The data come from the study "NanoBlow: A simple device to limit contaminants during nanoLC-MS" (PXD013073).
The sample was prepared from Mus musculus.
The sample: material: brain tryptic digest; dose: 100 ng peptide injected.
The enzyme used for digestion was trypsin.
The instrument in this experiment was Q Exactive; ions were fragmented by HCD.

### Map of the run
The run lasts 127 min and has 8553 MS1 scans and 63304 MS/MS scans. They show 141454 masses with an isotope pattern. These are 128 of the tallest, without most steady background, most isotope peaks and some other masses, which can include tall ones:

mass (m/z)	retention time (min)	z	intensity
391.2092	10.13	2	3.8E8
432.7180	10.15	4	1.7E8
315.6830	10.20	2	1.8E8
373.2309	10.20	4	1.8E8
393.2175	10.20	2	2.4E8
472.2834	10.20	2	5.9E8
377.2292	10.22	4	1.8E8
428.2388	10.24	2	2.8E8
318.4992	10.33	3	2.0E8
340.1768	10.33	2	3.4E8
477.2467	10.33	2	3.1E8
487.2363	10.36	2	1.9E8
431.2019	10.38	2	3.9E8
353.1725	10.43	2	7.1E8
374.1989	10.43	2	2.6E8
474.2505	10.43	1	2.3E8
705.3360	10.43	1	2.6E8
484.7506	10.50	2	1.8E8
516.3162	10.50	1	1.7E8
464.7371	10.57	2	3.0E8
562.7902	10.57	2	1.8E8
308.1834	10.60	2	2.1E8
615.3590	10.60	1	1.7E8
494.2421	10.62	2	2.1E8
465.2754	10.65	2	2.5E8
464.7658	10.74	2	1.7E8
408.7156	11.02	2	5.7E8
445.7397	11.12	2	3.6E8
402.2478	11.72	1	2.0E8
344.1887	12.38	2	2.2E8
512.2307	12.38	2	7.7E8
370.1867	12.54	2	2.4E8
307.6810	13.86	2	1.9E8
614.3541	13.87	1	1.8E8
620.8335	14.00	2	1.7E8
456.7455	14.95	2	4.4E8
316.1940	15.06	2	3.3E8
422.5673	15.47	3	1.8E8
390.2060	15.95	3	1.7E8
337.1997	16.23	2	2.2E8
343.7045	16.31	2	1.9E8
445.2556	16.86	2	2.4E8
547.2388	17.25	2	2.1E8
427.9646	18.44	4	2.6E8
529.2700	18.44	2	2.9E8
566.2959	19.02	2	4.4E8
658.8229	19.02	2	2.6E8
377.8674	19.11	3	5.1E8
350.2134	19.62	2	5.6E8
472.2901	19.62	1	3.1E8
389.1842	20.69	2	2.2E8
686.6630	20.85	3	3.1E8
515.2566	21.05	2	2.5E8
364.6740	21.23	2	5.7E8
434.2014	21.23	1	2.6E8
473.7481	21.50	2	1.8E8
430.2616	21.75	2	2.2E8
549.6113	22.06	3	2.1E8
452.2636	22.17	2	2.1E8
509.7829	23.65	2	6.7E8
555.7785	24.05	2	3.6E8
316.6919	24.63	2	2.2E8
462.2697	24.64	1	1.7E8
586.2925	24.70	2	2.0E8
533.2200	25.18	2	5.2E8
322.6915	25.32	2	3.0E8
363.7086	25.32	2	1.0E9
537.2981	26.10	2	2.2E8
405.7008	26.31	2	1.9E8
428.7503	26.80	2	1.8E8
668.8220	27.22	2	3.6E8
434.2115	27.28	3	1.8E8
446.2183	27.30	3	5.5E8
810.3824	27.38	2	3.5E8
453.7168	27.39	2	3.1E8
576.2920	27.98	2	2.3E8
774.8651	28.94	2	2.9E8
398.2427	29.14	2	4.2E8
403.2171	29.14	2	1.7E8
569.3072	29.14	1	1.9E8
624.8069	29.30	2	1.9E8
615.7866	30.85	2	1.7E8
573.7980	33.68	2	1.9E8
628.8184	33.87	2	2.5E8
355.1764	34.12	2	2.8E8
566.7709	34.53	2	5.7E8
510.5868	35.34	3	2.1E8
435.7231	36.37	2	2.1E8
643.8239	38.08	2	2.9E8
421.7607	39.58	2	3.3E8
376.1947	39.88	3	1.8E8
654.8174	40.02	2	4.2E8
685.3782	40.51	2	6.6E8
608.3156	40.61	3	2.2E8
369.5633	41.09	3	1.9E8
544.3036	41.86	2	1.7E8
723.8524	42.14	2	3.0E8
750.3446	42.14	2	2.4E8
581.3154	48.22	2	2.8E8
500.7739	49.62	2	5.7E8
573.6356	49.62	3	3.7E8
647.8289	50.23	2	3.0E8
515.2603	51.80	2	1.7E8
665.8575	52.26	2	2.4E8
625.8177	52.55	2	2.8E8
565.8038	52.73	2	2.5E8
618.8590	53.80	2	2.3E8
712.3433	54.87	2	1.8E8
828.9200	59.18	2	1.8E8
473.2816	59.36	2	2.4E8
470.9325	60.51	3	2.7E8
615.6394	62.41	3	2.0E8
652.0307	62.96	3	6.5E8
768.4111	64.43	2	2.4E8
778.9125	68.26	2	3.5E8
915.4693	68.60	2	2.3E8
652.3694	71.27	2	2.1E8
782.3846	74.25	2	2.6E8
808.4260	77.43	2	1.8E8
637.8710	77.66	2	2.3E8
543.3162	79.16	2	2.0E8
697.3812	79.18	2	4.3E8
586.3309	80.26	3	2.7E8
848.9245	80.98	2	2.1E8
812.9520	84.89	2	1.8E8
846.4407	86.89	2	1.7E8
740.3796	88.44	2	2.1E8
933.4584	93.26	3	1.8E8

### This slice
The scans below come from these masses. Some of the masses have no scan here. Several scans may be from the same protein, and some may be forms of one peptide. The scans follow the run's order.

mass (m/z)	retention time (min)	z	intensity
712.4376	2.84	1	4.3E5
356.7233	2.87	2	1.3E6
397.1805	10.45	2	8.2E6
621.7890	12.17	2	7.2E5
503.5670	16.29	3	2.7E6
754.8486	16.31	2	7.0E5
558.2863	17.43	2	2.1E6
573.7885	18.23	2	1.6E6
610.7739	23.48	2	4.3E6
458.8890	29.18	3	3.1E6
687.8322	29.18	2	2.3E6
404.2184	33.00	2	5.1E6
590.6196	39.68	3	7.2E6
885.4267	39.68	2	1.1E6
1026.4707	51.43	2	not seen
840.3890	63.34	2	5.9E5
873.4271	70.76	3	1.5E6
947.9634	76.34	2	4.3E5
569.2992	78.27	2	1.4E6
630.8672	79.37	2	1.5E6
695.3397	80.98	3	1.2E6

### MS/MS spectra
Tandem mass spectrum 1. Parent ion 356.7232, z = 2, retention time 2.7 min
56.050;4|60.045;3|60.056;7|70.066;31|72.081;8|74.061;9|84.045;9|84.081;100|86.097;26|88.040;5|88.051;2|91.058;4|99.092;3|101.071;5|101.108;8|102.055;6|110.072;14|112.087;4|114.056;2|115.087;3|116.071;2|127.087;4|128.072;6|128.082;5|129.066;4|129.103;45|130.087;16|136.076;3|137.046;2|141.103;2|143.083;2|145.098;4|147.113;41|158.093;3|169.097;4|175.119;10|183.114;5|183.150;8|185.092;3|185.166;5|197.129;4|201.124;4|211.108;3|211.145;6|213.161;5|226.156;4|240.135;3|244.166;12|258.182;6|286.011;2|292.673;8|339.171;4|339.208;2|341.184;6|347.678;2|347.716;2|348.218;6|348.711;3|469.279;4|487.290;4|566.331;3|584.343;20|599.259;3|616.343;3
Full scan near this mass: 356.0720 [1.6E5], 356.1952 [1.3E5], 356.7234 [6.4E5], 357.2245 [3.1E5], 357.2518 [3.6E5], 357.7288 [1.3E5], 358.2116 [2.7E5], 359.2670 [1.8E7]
Matched peaks: 70.066 (P immonium) | 74.061 (T immonium) | 84.081 (K-NH3 immonium) | 101.108 (a1) | 129.103 (y1-H2O) | 130.087 (y1-NH3) | 147.113 (y1) | 226.156 (b2) | 240.135 (PAA internal) | 244.166 (y2) | 292.673 (y6^2) | 341.184 (PAAT internal) | 347.716 (parent-H2O^2) | 469.279 (b5) | 487.290 (y5) | 566.331 (b6) | 584.343 (y6)
Likeliest peptide: KPAATPK (0.90)
Source protein: Histone H1.0 (H1-0, P10922)

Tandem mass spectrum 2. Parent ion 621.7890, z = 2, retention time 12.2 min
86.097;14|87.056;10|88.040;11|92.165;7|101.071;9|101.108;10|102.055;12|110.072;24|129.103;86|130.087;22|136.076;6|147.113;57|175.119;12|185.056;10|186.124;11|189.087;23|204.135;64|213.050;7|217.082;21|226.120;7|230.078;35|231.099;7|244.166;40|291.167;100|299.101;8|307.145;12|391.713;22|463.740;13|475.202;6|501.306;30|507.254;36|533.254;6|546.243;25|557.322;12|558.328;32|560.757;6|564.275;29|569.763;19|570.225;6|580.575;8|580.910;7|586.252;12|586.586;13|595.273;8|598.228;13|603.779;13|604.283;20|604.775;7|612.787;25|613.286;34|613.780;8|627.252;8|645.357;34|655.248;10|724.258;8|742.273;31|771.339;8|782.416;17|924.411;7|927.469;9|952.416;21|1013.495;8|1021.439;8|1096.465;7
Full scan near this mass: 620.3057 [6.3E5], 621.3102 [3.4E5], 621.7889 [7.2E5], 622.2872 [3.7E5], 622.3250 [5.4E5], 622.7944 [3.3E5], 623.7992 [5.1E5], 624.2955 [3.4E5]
Matched peaks: 86.097 (L/I immonium) | 87.056 (N immonium) | 88.040 (a1) | 101.108 (K immonium) | 110.072 (H immonium) | 129.103 (y1-H2O) | 130.087 (y1-NH3) | 147.113 (y1) | 186.124 (y2-H2O) | 204.135 (y2) | 213.050 (b2-NH3) | 230.078 (b2) | 291.167 (y3) | 299.101 (b3-H2O) | 391.713 (y8^2) | 463.740 (y10^2) | 501.306 (y5) | 507.254 (y11^2) | 564.275 (y12^2) | 570.225 (a6) | 598.228 (b6) | 612.787 (parent-H2O^2) | 613.286 (parent-H2O^2 13C) | 627.252 (a7) | 645.357 (y7) | 655.248 (b7) | 724.258 (b8-H2O) | 742.273 (b8) | 782.416 (y8) | 952.416 (b10) | 1013.495 (y11) | 1021.439 (b11-H2O) | 1096.465 (b12)
Likeliest peptide: DNSGSHGSPISGK (0.99)
Source protein: Phytanoyl-CoA hydroxylase-interacting protein-like (Phyhipl, Q8BGT8)

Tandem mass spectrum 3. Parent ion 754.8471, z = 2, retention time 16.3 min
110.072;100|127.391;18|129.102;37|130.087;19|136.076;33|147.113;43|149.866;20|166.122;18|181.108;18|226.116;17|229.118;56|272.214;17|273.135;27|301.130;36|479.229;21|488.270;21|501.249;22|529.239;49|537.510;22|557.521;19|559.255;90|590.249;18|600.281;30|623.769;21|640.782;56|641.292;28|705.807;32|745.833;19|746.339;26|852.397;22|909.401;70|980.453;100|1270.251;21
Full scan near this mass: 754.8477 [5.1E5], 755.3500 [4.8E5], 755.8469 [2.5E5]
Matched peaks: 110.072 (H immonium) | 129.102 (y1-H2O) | 130.087 (y1-NH3) | 136.076 (Y immonium) | 147.113 (y1) | 229.118 (b2) | 273.135 (YH-CO internal) | 301.130 (YH internal) | 479.229 (y4) | 501.249 (a4) | 529.239 (b4) | 559.255 (y11^2) | 590.249 (y5-NH3) | 600.281 (b5) | 640.782 (y12^2) | 745.833 (parent-H2O^2) | 746.339 (parent-NH3^2) | 852.397 (y8) | 909.401 (y9) | 980.453 (y10)
Likeliest peptide: VEYHAGGSTQNSMK (0.99)
Source protein: Adenosine kinase (Adk, P55264)

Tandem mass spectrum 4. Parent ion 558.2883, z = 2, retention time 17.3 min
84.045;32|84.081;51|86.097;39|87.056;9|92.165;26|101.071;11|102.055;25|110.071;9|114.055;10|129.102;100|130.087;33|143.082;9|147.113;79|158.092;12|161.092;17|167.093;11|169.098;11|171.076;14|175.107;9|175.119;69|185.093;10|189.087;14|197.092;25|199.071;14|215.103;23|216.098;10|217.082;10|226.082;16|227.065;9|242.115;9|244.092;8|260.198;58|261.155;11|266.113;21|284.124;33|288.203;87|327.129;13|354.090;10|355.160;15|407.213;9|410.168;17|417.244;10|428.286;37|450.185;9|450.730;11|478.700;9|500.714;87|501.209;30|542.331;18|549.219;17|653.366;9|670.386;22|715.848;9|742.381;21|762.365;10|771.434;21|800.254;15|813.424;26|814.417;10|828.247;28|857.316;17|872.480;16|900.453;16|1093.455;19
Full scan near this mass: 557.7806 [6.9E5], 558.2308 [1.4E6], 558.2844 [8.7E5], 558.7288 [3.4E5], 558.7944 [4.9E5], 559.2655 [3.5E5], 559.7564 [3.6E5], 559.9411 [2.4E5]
Matched peaks: 84.045 (E-H2O immonium) | 84.081 (K-NH3 immonium) | 86.097 (L/I immonium) | 87.056 (N immonium) | 101.071 (Q immonium) | 102.055 (a1) | 129.102 (y1-H2O) | 130.087 (y1-NH3) | 147.113 (y1) | 216.098 (a2) | 226.082 (b2-H2O) | 227.065 (b2-NH3) | 244.092 (b2) | 260.198 (y2) | 327.129 (b3-H2O) | 428.286 (y4) | 542.331 (y5) | 653.366 (y6-NH3) | 670.386 (y6) | 771.434 (y7) | 872.480 (y8)
Likeliest peptide: ENTTQNPALK (0.99)
Source protein: FAD synthase (Flad1, Q8R123)

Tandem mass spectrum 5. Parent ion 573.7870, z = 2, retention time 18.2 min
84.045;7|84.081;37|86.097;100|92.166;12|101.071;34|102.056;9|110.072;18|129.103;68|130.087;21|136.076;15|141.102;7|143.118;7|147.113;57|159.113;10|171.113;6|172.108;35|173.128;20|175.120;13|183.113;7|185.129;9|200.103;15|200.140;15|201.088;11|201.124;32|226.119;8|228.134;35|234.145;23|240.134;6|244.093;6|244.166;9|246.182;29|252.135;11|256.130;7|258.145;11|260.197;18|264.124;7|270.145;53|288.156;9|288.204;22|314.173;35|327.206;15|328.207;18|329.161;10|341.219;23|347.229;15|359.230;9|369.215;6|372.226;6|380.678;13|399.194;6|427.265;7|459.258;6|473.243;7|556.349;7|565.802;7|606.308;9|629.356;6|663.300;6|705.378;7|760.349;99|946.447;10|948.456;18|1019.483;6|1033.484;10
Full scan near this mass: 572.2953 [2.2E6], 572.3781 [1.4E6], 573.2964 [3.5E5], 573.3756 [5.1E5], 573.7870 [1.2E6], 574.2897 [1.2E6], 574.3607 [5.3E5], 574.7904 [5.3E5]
Matched peaks: 84.045 (E-H2O immonium) | 84.081 (K-NH3 immonium) | 86.097 (L/I immonium) | 102.056 (E immonium) | 129.103 (y1-H2O) | 130.087 (y1-NH3) | 147.113 (y1) | 173.128 (a2) | 183.113 (b2-H2O) | 201.124 (b2) | 258.145 (y2-H2O) | 270.145 (b3-H2O) | 288.156 (b3) | 369.215 (b4-H2O) | 380.678 (y7^2) | 663.300 (y6) | 760.349 (y7) | 946.447 (y9) | 1033.484 (y10)
Likeliest peptide: ISSVPGNSEEK (0.99)
Source protein: G protein-activated inward rectifier potassium channel 1 (Kcnj3, P63250)

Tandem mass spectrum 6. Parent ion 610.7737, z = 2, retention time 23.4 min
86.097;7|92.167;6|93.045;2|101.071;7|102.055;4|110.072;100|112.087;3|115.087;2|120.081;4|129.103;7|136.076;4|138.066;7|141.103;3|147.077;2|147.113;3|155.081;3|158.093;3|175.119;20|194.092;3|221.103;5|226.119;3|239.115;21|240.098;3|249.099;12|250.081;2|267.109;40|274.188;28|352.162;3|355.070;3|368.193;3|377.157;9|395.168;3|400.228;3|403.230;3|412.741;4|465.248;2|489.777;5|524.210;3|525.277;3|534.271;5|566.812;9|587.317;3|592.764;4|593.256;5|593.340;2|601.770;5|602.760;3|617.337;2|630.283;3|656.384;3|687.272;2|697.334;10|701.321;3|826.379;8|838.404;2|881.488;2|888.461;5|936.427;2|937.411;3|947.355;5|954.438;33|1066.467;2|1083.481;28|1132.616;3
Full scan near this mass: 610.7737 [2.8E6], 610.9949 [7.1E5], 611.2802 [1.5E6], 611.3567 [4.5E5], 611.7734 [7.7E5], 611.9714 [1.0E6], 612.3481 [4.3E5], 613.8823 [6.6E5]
Matched peaks: 101.071 (Q immonium) | 102.055 (E immonium) | 110.072 (H immonium) | 112.087 (R-NH3 immonium) | 136.076 (Y immonium) | 158.093 (y1-NH3) | 175.119 (y1) | 239.115 (a2) | 249.099 (b2-H2O) | 267.109 (b2) | 274.188 (y2) | 377.157 (b3-H2O) | 395.168 (b3) | 403.230 (y3) | 524.210 (b4) | 534.271 (y4) | 601.770 (parent-H2O^2) | 687.272 (b5) | 697.334 (y5) | 826.379 (y6) | 936.427 (y7-H2O) | 937.411 (y7-NH3) | 947.355 (b7) | 954.438 (y7) | 1083.481 (y8)
Likeliest peptide: HEQEYMEVR (0.99)
Source protein: Transmembrane emp24 domain-containing protein 2 (Tmed2, Q9R0Q3)

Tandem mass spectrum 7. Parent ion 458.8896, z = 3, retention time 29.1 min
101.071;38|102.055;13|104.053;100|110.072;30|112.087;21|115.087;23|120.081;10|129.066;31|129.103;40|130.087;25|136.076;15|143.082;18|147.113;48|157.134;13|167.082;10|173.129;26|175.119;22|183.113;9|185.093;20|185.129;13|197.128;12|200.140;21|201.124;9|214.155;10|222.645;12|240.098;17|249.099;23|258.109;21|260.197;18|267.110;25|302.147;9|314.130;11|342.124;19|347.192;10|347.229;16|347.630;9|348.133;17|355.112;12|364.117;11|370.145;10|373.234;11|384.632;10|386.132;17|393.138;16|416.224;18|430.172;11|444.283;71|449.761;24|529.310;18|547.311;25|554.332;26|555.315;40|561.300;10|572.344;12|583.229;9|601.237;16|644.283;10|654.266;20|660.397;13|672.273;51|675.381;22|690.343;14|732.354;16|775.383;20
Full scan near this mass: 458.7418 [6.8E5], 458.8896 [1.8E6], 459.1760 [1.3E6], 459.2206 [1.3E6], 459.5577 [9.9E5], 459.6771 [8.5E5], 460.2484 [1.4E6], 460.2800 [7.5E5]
Matched peaks: 101.071 (Q immonium) | 102.055 (a1) | 104.053 (M immonium) | 110.072 (H immonium) | 129.103 (y1-H2O) | 130.087 (y1-NH3) | 136.076 (Y immonium) | 147.113 (y1) | 167.082 (PS-H2O internal) | 173.129 (SI-CO internal) | 183.113 (SI-H2O internal) | 185.093 (PS internal) | 201.124 (SI internal) | 222.645 (y4^2) | 249.099 (b2-H2O) | 260.197 (y2) | 267.110 (b2) | 347.229 (y3) | 430.172 (b3) | 444.283 (y4) | 554.332 (y5-H2O) | 555.315 (y5-NH3) | 572.344 (y5) | 583.229 (b5-H2O) | 601.237 (b5) | 644.283 (a6) | 654.266 (b6-H2O) | 672.273 (b6)
Likeliest peptide: EHYGNAMQPSIK (0.99)
Source protein: Phytanoyl-CoA hydroxylase-interacting protein-like (Phyhipl, Q8BGT8)

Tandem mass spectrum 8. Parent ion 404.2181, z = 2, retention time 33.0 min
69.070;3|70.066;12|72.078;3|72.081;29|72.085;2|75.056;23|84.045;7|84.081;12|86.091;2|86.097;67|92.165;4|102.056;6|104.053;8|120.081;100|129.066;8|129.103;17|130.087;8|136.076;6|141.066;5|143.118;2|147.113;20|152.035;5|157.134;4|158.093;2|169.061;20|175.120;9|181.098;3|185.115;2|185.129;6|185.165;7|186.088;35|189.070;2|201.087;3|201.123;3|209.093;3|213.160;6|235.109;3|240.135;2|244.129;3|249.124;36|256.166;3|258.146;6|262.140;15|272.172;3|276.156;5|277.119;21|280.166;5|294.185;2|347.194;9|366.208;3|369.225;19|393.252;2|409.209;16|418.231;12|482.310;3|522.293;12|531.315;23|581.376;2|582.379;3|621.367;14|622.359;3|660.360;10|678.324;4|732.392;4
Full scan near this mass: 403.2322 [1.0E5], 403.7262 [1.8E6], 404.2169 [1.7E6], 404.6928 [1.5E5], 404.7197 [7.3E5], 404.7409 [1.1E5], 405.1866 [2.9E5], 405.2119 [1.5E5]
Matched peaks: 84.045 (E-H2O immonium) | 84.081 (K-NH3 immonium) | 86.097 (L/I immonium) | 102.056 (E immonium) | 120.081 (F immonium) | 129.103 (y1-H2O) | 130.087 (y1-NH3) | 147.113 (y1) | 157.134 (IA-CO internal) | 185.129 (IA internal) | 201.087 (AE internal) | 249.124 (a2) | 256.166 (IAA internal) | 258.146 (y2-H2O) | 276.156 (y2) | 277.119 (b2) | 347.194 (y3) | 418.231 (y4) | 531.315 (y5) | 660.360 (y6)
Likeliest peptide: FEIAAEK (0.99)
Source protein: Phytanoyl-CoA hydroxylase-interacting protein-like (Phyhipl, Q8BGT8)

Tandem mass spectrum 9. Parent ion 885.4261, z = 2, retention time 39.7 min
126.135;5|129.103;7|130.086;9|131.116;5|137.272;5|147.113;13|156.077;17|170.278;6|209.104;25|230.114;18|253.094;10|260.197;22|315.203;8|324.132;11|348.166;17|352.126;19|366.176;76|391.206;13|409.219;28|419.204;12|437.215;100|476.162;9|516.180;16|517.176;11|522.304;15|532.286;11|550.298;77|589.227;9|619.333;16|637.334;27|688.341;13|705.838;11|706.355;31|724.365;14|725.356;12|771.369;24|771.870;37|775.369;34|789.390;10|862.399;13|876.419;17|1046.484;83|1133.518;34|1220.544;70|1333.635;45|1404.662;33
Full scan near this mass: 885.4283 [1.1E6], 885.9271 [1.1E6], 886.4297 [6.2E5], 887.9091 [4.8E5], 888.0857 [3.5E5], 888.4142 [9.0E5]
Matched peaks: 129.103 (y1-H2O) | 130.086 (y1-NH3) | 147.113 (y1) | 209.104 (HA internal) | 253.094 (DH internal) | 260.197 (y2) | 324.132 (DHA internal) | 348.166 (b3-H2O) | 366.176 (b3) | 409.219 (a4) | 419.204 (b4-H2O) | 437.215 (b4) | 516.180 (PC(+57.02)EE internal) | 522.304 (a5) | 532.286 (b5-H2O) | 550.298 (b5) | 637.334 (b6) | 706.355 (b7-H2O) | 724.365 (b7) | 771.369 (y14^2) | 771.870 (y14^2 13C) | 775.369 (y6) | 862.399 (y7) | 876.419 (parent-H2O^2) | 1046.484 (y9) | 1133.518 (y10) | 1220.544 (y11) | 1333.635 (y12) | 1404.662 (y13)
Likeliest peptide: LDHALSSPSSPC(+57.02)EEIK (0.99)
Source protein: Phytanoyl-CoA hydroxylase-interacting protein-like (Phyhipl, Q8BGT8)

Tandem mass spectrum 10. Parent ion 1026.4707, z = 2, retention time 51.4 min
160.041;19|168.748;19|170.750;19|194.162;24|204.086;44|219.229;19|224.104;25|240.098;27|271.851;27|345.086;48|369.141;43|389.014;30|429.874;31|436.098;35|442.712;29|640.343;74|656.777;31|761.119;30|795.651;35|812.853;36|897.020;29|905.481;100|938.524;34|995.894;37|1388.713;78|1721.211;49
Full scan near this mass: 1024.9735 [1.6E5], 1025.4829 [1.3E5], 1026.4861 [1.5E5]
Matched peaks: 436.098 (b3) | 640.343 (y6) | 905.481 (y9) | 1388.713 (y14)
Likeliest peptide: DC(+57.02)C(+57.02)VEPGSELPPAPPPSSR (0.60)
Source protein: Calcium/calmodulin-dependent protein kinase type 1 (Camk1, Q91YS8), if the peptide is right

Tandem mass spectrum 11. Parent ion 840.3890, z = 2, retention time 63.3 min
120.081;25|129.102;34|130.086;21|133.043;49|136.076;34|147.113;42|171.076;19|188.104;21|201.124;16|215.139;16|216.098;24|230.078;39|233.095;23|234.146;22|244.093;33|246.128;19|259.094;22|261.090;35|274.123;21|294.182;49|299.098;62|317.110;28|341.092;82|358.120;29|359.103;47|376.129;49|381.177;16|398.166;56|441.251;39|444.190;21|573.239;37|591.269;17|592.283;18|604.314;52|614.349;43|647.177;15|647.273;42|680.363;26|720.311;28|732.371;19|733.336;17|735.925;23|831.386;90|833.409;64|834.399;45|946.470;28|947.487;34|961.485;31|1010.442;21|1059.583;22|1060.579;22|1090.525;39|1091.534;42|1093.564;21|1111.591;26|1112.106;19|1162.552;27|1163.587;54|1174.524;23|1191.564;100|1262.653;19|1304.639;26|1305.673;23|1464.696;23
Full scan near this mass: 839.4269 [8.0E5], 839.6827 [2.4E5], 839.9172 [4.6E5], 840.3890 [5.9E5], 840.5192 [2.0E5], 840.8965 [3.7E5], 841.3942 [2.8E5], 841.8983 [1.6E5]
Matched peaks: 120.081 (F immonium) | 129.102 (y1-H2O) | 130.086 (y1-NH3) | 133.043 (C(cam) immonium) | 136.076 (Y immonium) | 147.113 (y1) | 188.104 (a2) | 215.139 (IT internal) | 216.098 (b2) | 246.128 (C(+57.02)I-CO internal) | 274.123 (C(+57.02)I internal) | 294.182 (y2) | 358.120 (b3-H2O) | 359.103 (b3-NH3) | 376.129 (b3) | 441.251 (y3) | 573.239 (b5-NH3) | 604.314 (y4) | 732.371 (y5) | 831.386 (parent-H2O^2) | 833.409 (y6) | 961.485 (y7) | 1090.525 (y8) | 1091.534 (y8 13C) | 1191.564 (y9) | 1304.639 (y10) | 1464.696 (y11)
Likeliest peptide: QSC(+57.02)ITEQTQYFFK (0.99)
Source protein: Voltage-dependent calcium channel subunit alpha-2/delta-1 (Cacna2d1, O08532)

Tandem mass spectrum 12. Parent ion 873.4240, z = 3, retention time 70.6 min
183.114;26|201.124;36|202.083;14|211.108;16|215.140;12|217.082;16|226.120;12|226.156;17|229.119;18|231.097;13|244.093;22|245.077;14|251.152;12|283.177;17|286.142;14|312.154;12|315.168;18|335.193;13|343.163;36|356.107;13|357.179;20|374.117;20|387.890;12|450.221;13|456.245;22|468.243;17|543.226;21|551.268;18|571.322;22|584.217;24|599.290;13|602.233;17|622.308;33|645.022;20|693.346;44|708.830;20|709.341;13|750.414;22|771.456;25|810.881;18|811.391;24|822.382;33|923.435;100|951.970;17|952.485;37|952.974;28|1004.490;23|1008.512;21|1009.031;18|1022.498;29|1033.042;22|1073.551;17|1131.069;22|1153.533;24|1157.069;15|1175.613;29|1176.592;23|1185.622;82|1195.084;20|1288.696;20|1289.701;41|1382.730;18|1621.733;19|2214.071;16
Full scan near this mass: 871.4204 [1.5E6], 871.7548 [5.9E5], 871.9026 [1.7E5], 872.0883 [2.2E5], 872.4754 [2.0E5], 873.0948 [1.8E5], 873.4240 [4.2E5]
Matched peaks: 201.124 (a2) | 211.108 (b2-H2O) | 229.119 (b2) | 283.177 (GPK internal) | 335.193 (y3) | 450.221 (y4) | 551.268 (y5) | 584.217 (b5-H2O) | 602.233 (b5) | 622.308 (y6) | 693.346 (y7) | 811.391 (y15^2) | 822.382 (y8) | 923.435 (y9) | 952.485 (y18^2) | 1004.490 (y10-H2O) | 1009.031 (y19^2) | 1022.498 (y10) | 1073.551 (y20^2) | 1131.069 (y21^2) | 1153.533 (y11) | 1621.733 (y15)
Likeliest peptide: EVEDELGPKPQ(+0.98)LEMVTEAATDTSK (0.75) / EVEDELGPKPQLEMVTEAATDTSK isolated at M+1 (0.20)
Deamidation and a 13C precursor both add about 1 Da.
Source protein: Lon protease homolog, mitochondrial (Lonp1, Q8CGK3)

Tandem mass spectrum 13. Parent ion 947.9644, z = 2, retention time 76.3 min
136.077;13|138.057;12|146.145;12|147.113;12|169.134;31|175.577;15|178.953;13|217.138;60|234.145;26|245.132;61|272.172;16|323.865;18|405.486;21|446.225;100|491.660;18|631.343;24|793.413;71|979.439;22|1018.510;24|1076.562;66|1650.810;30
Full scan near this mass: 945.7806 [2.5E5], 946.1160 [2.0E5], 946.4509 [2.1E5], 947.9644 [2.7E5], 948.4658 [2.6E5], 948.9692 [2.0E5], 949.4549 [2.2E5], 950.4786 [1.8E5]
Matched peaks: 147.113 (y1) | 217.138 (a2) | 234.145 (y2) | 245.132 (b2) | 446.225 (y4) | 631.343 (PSVFSL internal) | 793.413 (y7) | 1076.562 (y10) | 1650.810 (y16)
Likeliest peptide: IMVGSTDDPSVFSLPDSK (0.90)
Source protein: 5'-AMP-activated protein kinase subunit beta-2 (Prkab2, Q6PAM0)

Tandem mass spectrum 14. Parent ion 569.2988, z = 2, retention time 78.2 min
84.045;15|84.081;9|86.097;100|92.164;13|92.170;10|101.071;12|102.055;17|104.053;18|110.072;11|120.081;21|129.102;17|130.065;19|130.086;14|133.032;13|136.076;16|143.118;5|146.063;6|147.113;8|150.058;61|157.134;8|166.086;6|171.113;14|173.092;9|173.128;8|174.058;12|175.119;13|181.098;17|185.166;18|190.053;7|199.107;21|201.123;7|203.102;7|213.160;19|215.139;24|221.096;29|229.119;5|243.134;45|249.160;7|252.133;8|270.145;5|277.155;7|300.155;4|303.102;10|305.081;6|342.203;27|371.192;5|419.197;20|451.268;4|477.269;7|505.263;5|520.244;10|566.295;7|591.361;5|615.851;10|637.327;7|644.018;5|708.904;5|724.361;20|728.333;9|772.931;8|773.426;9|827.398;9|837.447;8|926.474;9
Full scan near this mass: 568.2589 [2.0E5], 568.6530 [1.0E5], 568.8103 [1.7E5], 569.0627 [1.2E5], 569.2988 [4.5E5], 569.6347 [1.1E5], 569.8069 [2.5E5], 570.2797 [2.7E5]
Matched peaks: 84.045 (E-H2O immonium) | 86.097 (L/I immonium) | 102.055 (E immonium) | 104.053 (M immonium) | 136.076 (Y immonium) | 150.058 (y1) | 215.139 (a2) | 221.096 (y2) | 243.134 (b2) | 252.133 (PTA-H2O internal) | 270.145 (PTA internal) | 300.155 (TPT internal) | 342.203 (b3) | 371.192 (TPTA internal) | 419.197 (y4) | 477.269 (VLYT internal) | 505.263 (EVLY internal) | 520.244 (y5)
Likeliest peptide: IEVLYTPTAM (0.99)
Source protein: Cell adhesion molecule 3 (Cadm3, Q99N28)

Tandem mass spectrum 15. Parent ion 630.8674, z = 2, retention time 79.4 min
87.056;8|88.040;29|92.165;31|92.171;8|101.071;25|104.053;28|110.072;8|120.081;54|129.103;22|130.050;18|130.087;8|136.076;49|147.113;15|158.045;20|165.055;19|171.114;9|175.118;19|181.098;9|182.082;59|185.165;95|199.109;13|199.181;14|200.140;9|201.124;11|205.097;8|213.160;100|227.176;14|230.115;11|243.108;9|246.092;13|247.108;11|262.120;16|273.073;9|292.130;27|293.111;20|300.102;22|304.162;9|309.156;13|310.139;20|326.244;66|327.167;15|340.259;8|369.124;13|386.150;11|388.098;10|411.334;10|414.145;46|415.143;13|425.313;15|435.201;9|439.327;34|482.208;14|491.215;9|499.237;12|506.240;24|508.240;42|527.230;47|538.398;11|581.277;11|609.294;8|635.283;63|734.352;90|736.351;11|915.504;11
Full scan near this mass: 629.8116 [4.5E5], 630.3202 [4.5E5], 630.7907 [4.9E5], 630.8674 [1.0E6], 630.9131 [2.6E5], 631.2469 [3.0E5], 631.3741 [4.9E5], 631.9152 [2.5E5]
Matched peaks: 87.056 (N immonium) | 101.071 (Q immonium) | 136.076 (Y immonium) | 182.082 (y1) | 185.165 (a2) | 213.160 (b2) | 292.130 (y2-H2O) | 293.111 (y2-NH3) | 309.156 (PTQ-H2O internal) | 310.139 (y2) | 326.244 (b3) | 327.167 (PTQ internal) | 340.259 (IIL internal) | 411.334 (a4) | 439.327 (b4) | 491.215 (y4-NH3) | 508.240 (y4) | 538.398 (b5) | 609.294 (y5)
Likeliest peptide: VIILVNTPTQY (0.99)
Source protein: Opioid binding protein/cell adhesion molecule-like (Opcml, G5E8G3)

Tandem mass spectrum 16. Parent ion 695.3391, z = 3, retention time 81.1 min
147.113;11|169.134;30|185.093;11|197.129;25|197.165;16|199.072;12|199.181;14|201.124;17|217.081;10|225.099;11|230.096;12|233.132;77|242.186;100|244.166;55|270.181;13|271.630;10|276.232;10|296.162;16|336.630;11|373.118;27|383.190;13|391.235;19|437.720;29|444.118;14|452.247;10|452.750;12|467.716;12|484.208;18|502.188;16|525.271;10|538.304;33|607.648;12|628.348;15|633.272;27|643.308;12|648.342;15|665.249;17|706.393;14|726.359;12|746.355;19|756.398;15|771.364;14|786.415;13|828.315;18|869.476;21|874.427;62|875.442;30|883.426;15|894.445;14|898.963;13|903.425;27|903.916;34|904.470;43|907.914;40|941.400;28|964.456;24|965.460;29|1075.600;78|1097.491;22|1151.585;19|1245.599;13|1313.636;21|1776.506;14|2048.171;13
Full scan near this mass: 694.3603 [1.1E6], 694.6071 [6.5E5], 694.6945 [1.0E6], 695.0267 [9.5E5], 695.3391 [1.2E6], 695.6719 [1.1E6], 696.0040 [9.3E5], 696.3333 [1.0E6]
Matched peaks: 147.113 (y1) | 242.186 (a2) | 244.166 (y2) | 270.181 (b2) | 391.235 (y3) | 437.720 (y7^2) | 467.716 (b7^2) | 502.188 (GFC(+57.02)H internal) | 643.308 (y15^3) | 648.342 (y5) | 771.364 (b6) | 874.427 (y7) | 907.914 (y14^2) | 964.456 (y15^2) | 1097.491 (b8) | 1313.636 (y10)
Likeliest peptide: (+57.02)-VLGFC(+57.02)HYYLPEEQFPK (0.75)
Source protein: Sodium/potassium-transporting ATPase subunit alpha-3 (Atp1a3, Q6PIC6), if the peptide is right

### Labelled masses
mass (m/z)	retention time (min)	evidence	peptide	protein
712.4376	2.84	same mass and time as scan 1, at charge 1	KPAATPK	H1-0
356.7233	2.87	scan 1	KPAATPK	H1-0
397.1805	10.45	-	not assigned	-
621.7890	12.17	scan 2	DNSGSHGSPISGK	Phyhipl
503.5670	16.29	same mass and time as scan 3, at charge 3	VEYHAGGSTQNSMK	Adk
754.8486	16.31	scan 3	VEYHAGGSTQNSMK	Adk
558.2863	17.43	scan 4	ENTTQNPALK	Flad1
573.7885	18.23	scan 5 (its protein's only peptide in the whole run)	ISSVPGNSEEK	Kcnj3 (rests on one peptide)
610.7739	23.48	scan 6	HEQEYMEVR	Tmed2
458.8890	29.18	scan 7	EHYGNAMQPSIK	Phyhipl
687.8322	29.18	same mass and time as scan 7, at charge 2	EHYGNAMQPSIK	Phyhipl
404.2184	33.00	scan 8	FEIAAEK	Phyhipl
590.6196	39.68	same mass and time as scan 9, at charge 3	LDHALSSPSSPC(+57.02)EEIK	Phyhipl
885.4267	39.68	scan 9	LDHALSSPSSPC(+57.02)EEIK	Phyhipl
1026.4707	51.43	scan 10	DC(+57.02)C(+57.02)VEPGSELPPAPPPSSR (uncertain)	Camk1, if the peptide is right
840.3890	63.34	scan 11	QSC(+57.02)ITEQTQYFFK	Cacna2d1
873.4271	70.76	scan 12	EVEDELGPKPQ(+0.98)LEMVTEAATDTSK (uncertain)	Lonp1
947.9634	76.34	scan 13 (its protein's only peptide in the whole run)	IMVGSTDDPSVFSLPDSK	Prkab2 (rests on one peptide)
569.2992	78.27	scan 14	IEVLYTPTAM	Cadm3
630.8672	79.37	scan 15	VIILVNTPTQY	Opcml
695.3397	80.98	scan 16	(+57.02)-VLGFC(+57.02)HYYLPEEQFPK (uncertain)	Atp1a3, if the peptide is right

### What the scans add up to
- Scans 2, 7, 8 and 9: 4 peptides of Phytanoyl-CoA hydroxylase-interacting protein-like (Phyhipl, Q8BGT8). These scans cover residues 6-21, 199-223 and 251-257 of its 375 residues.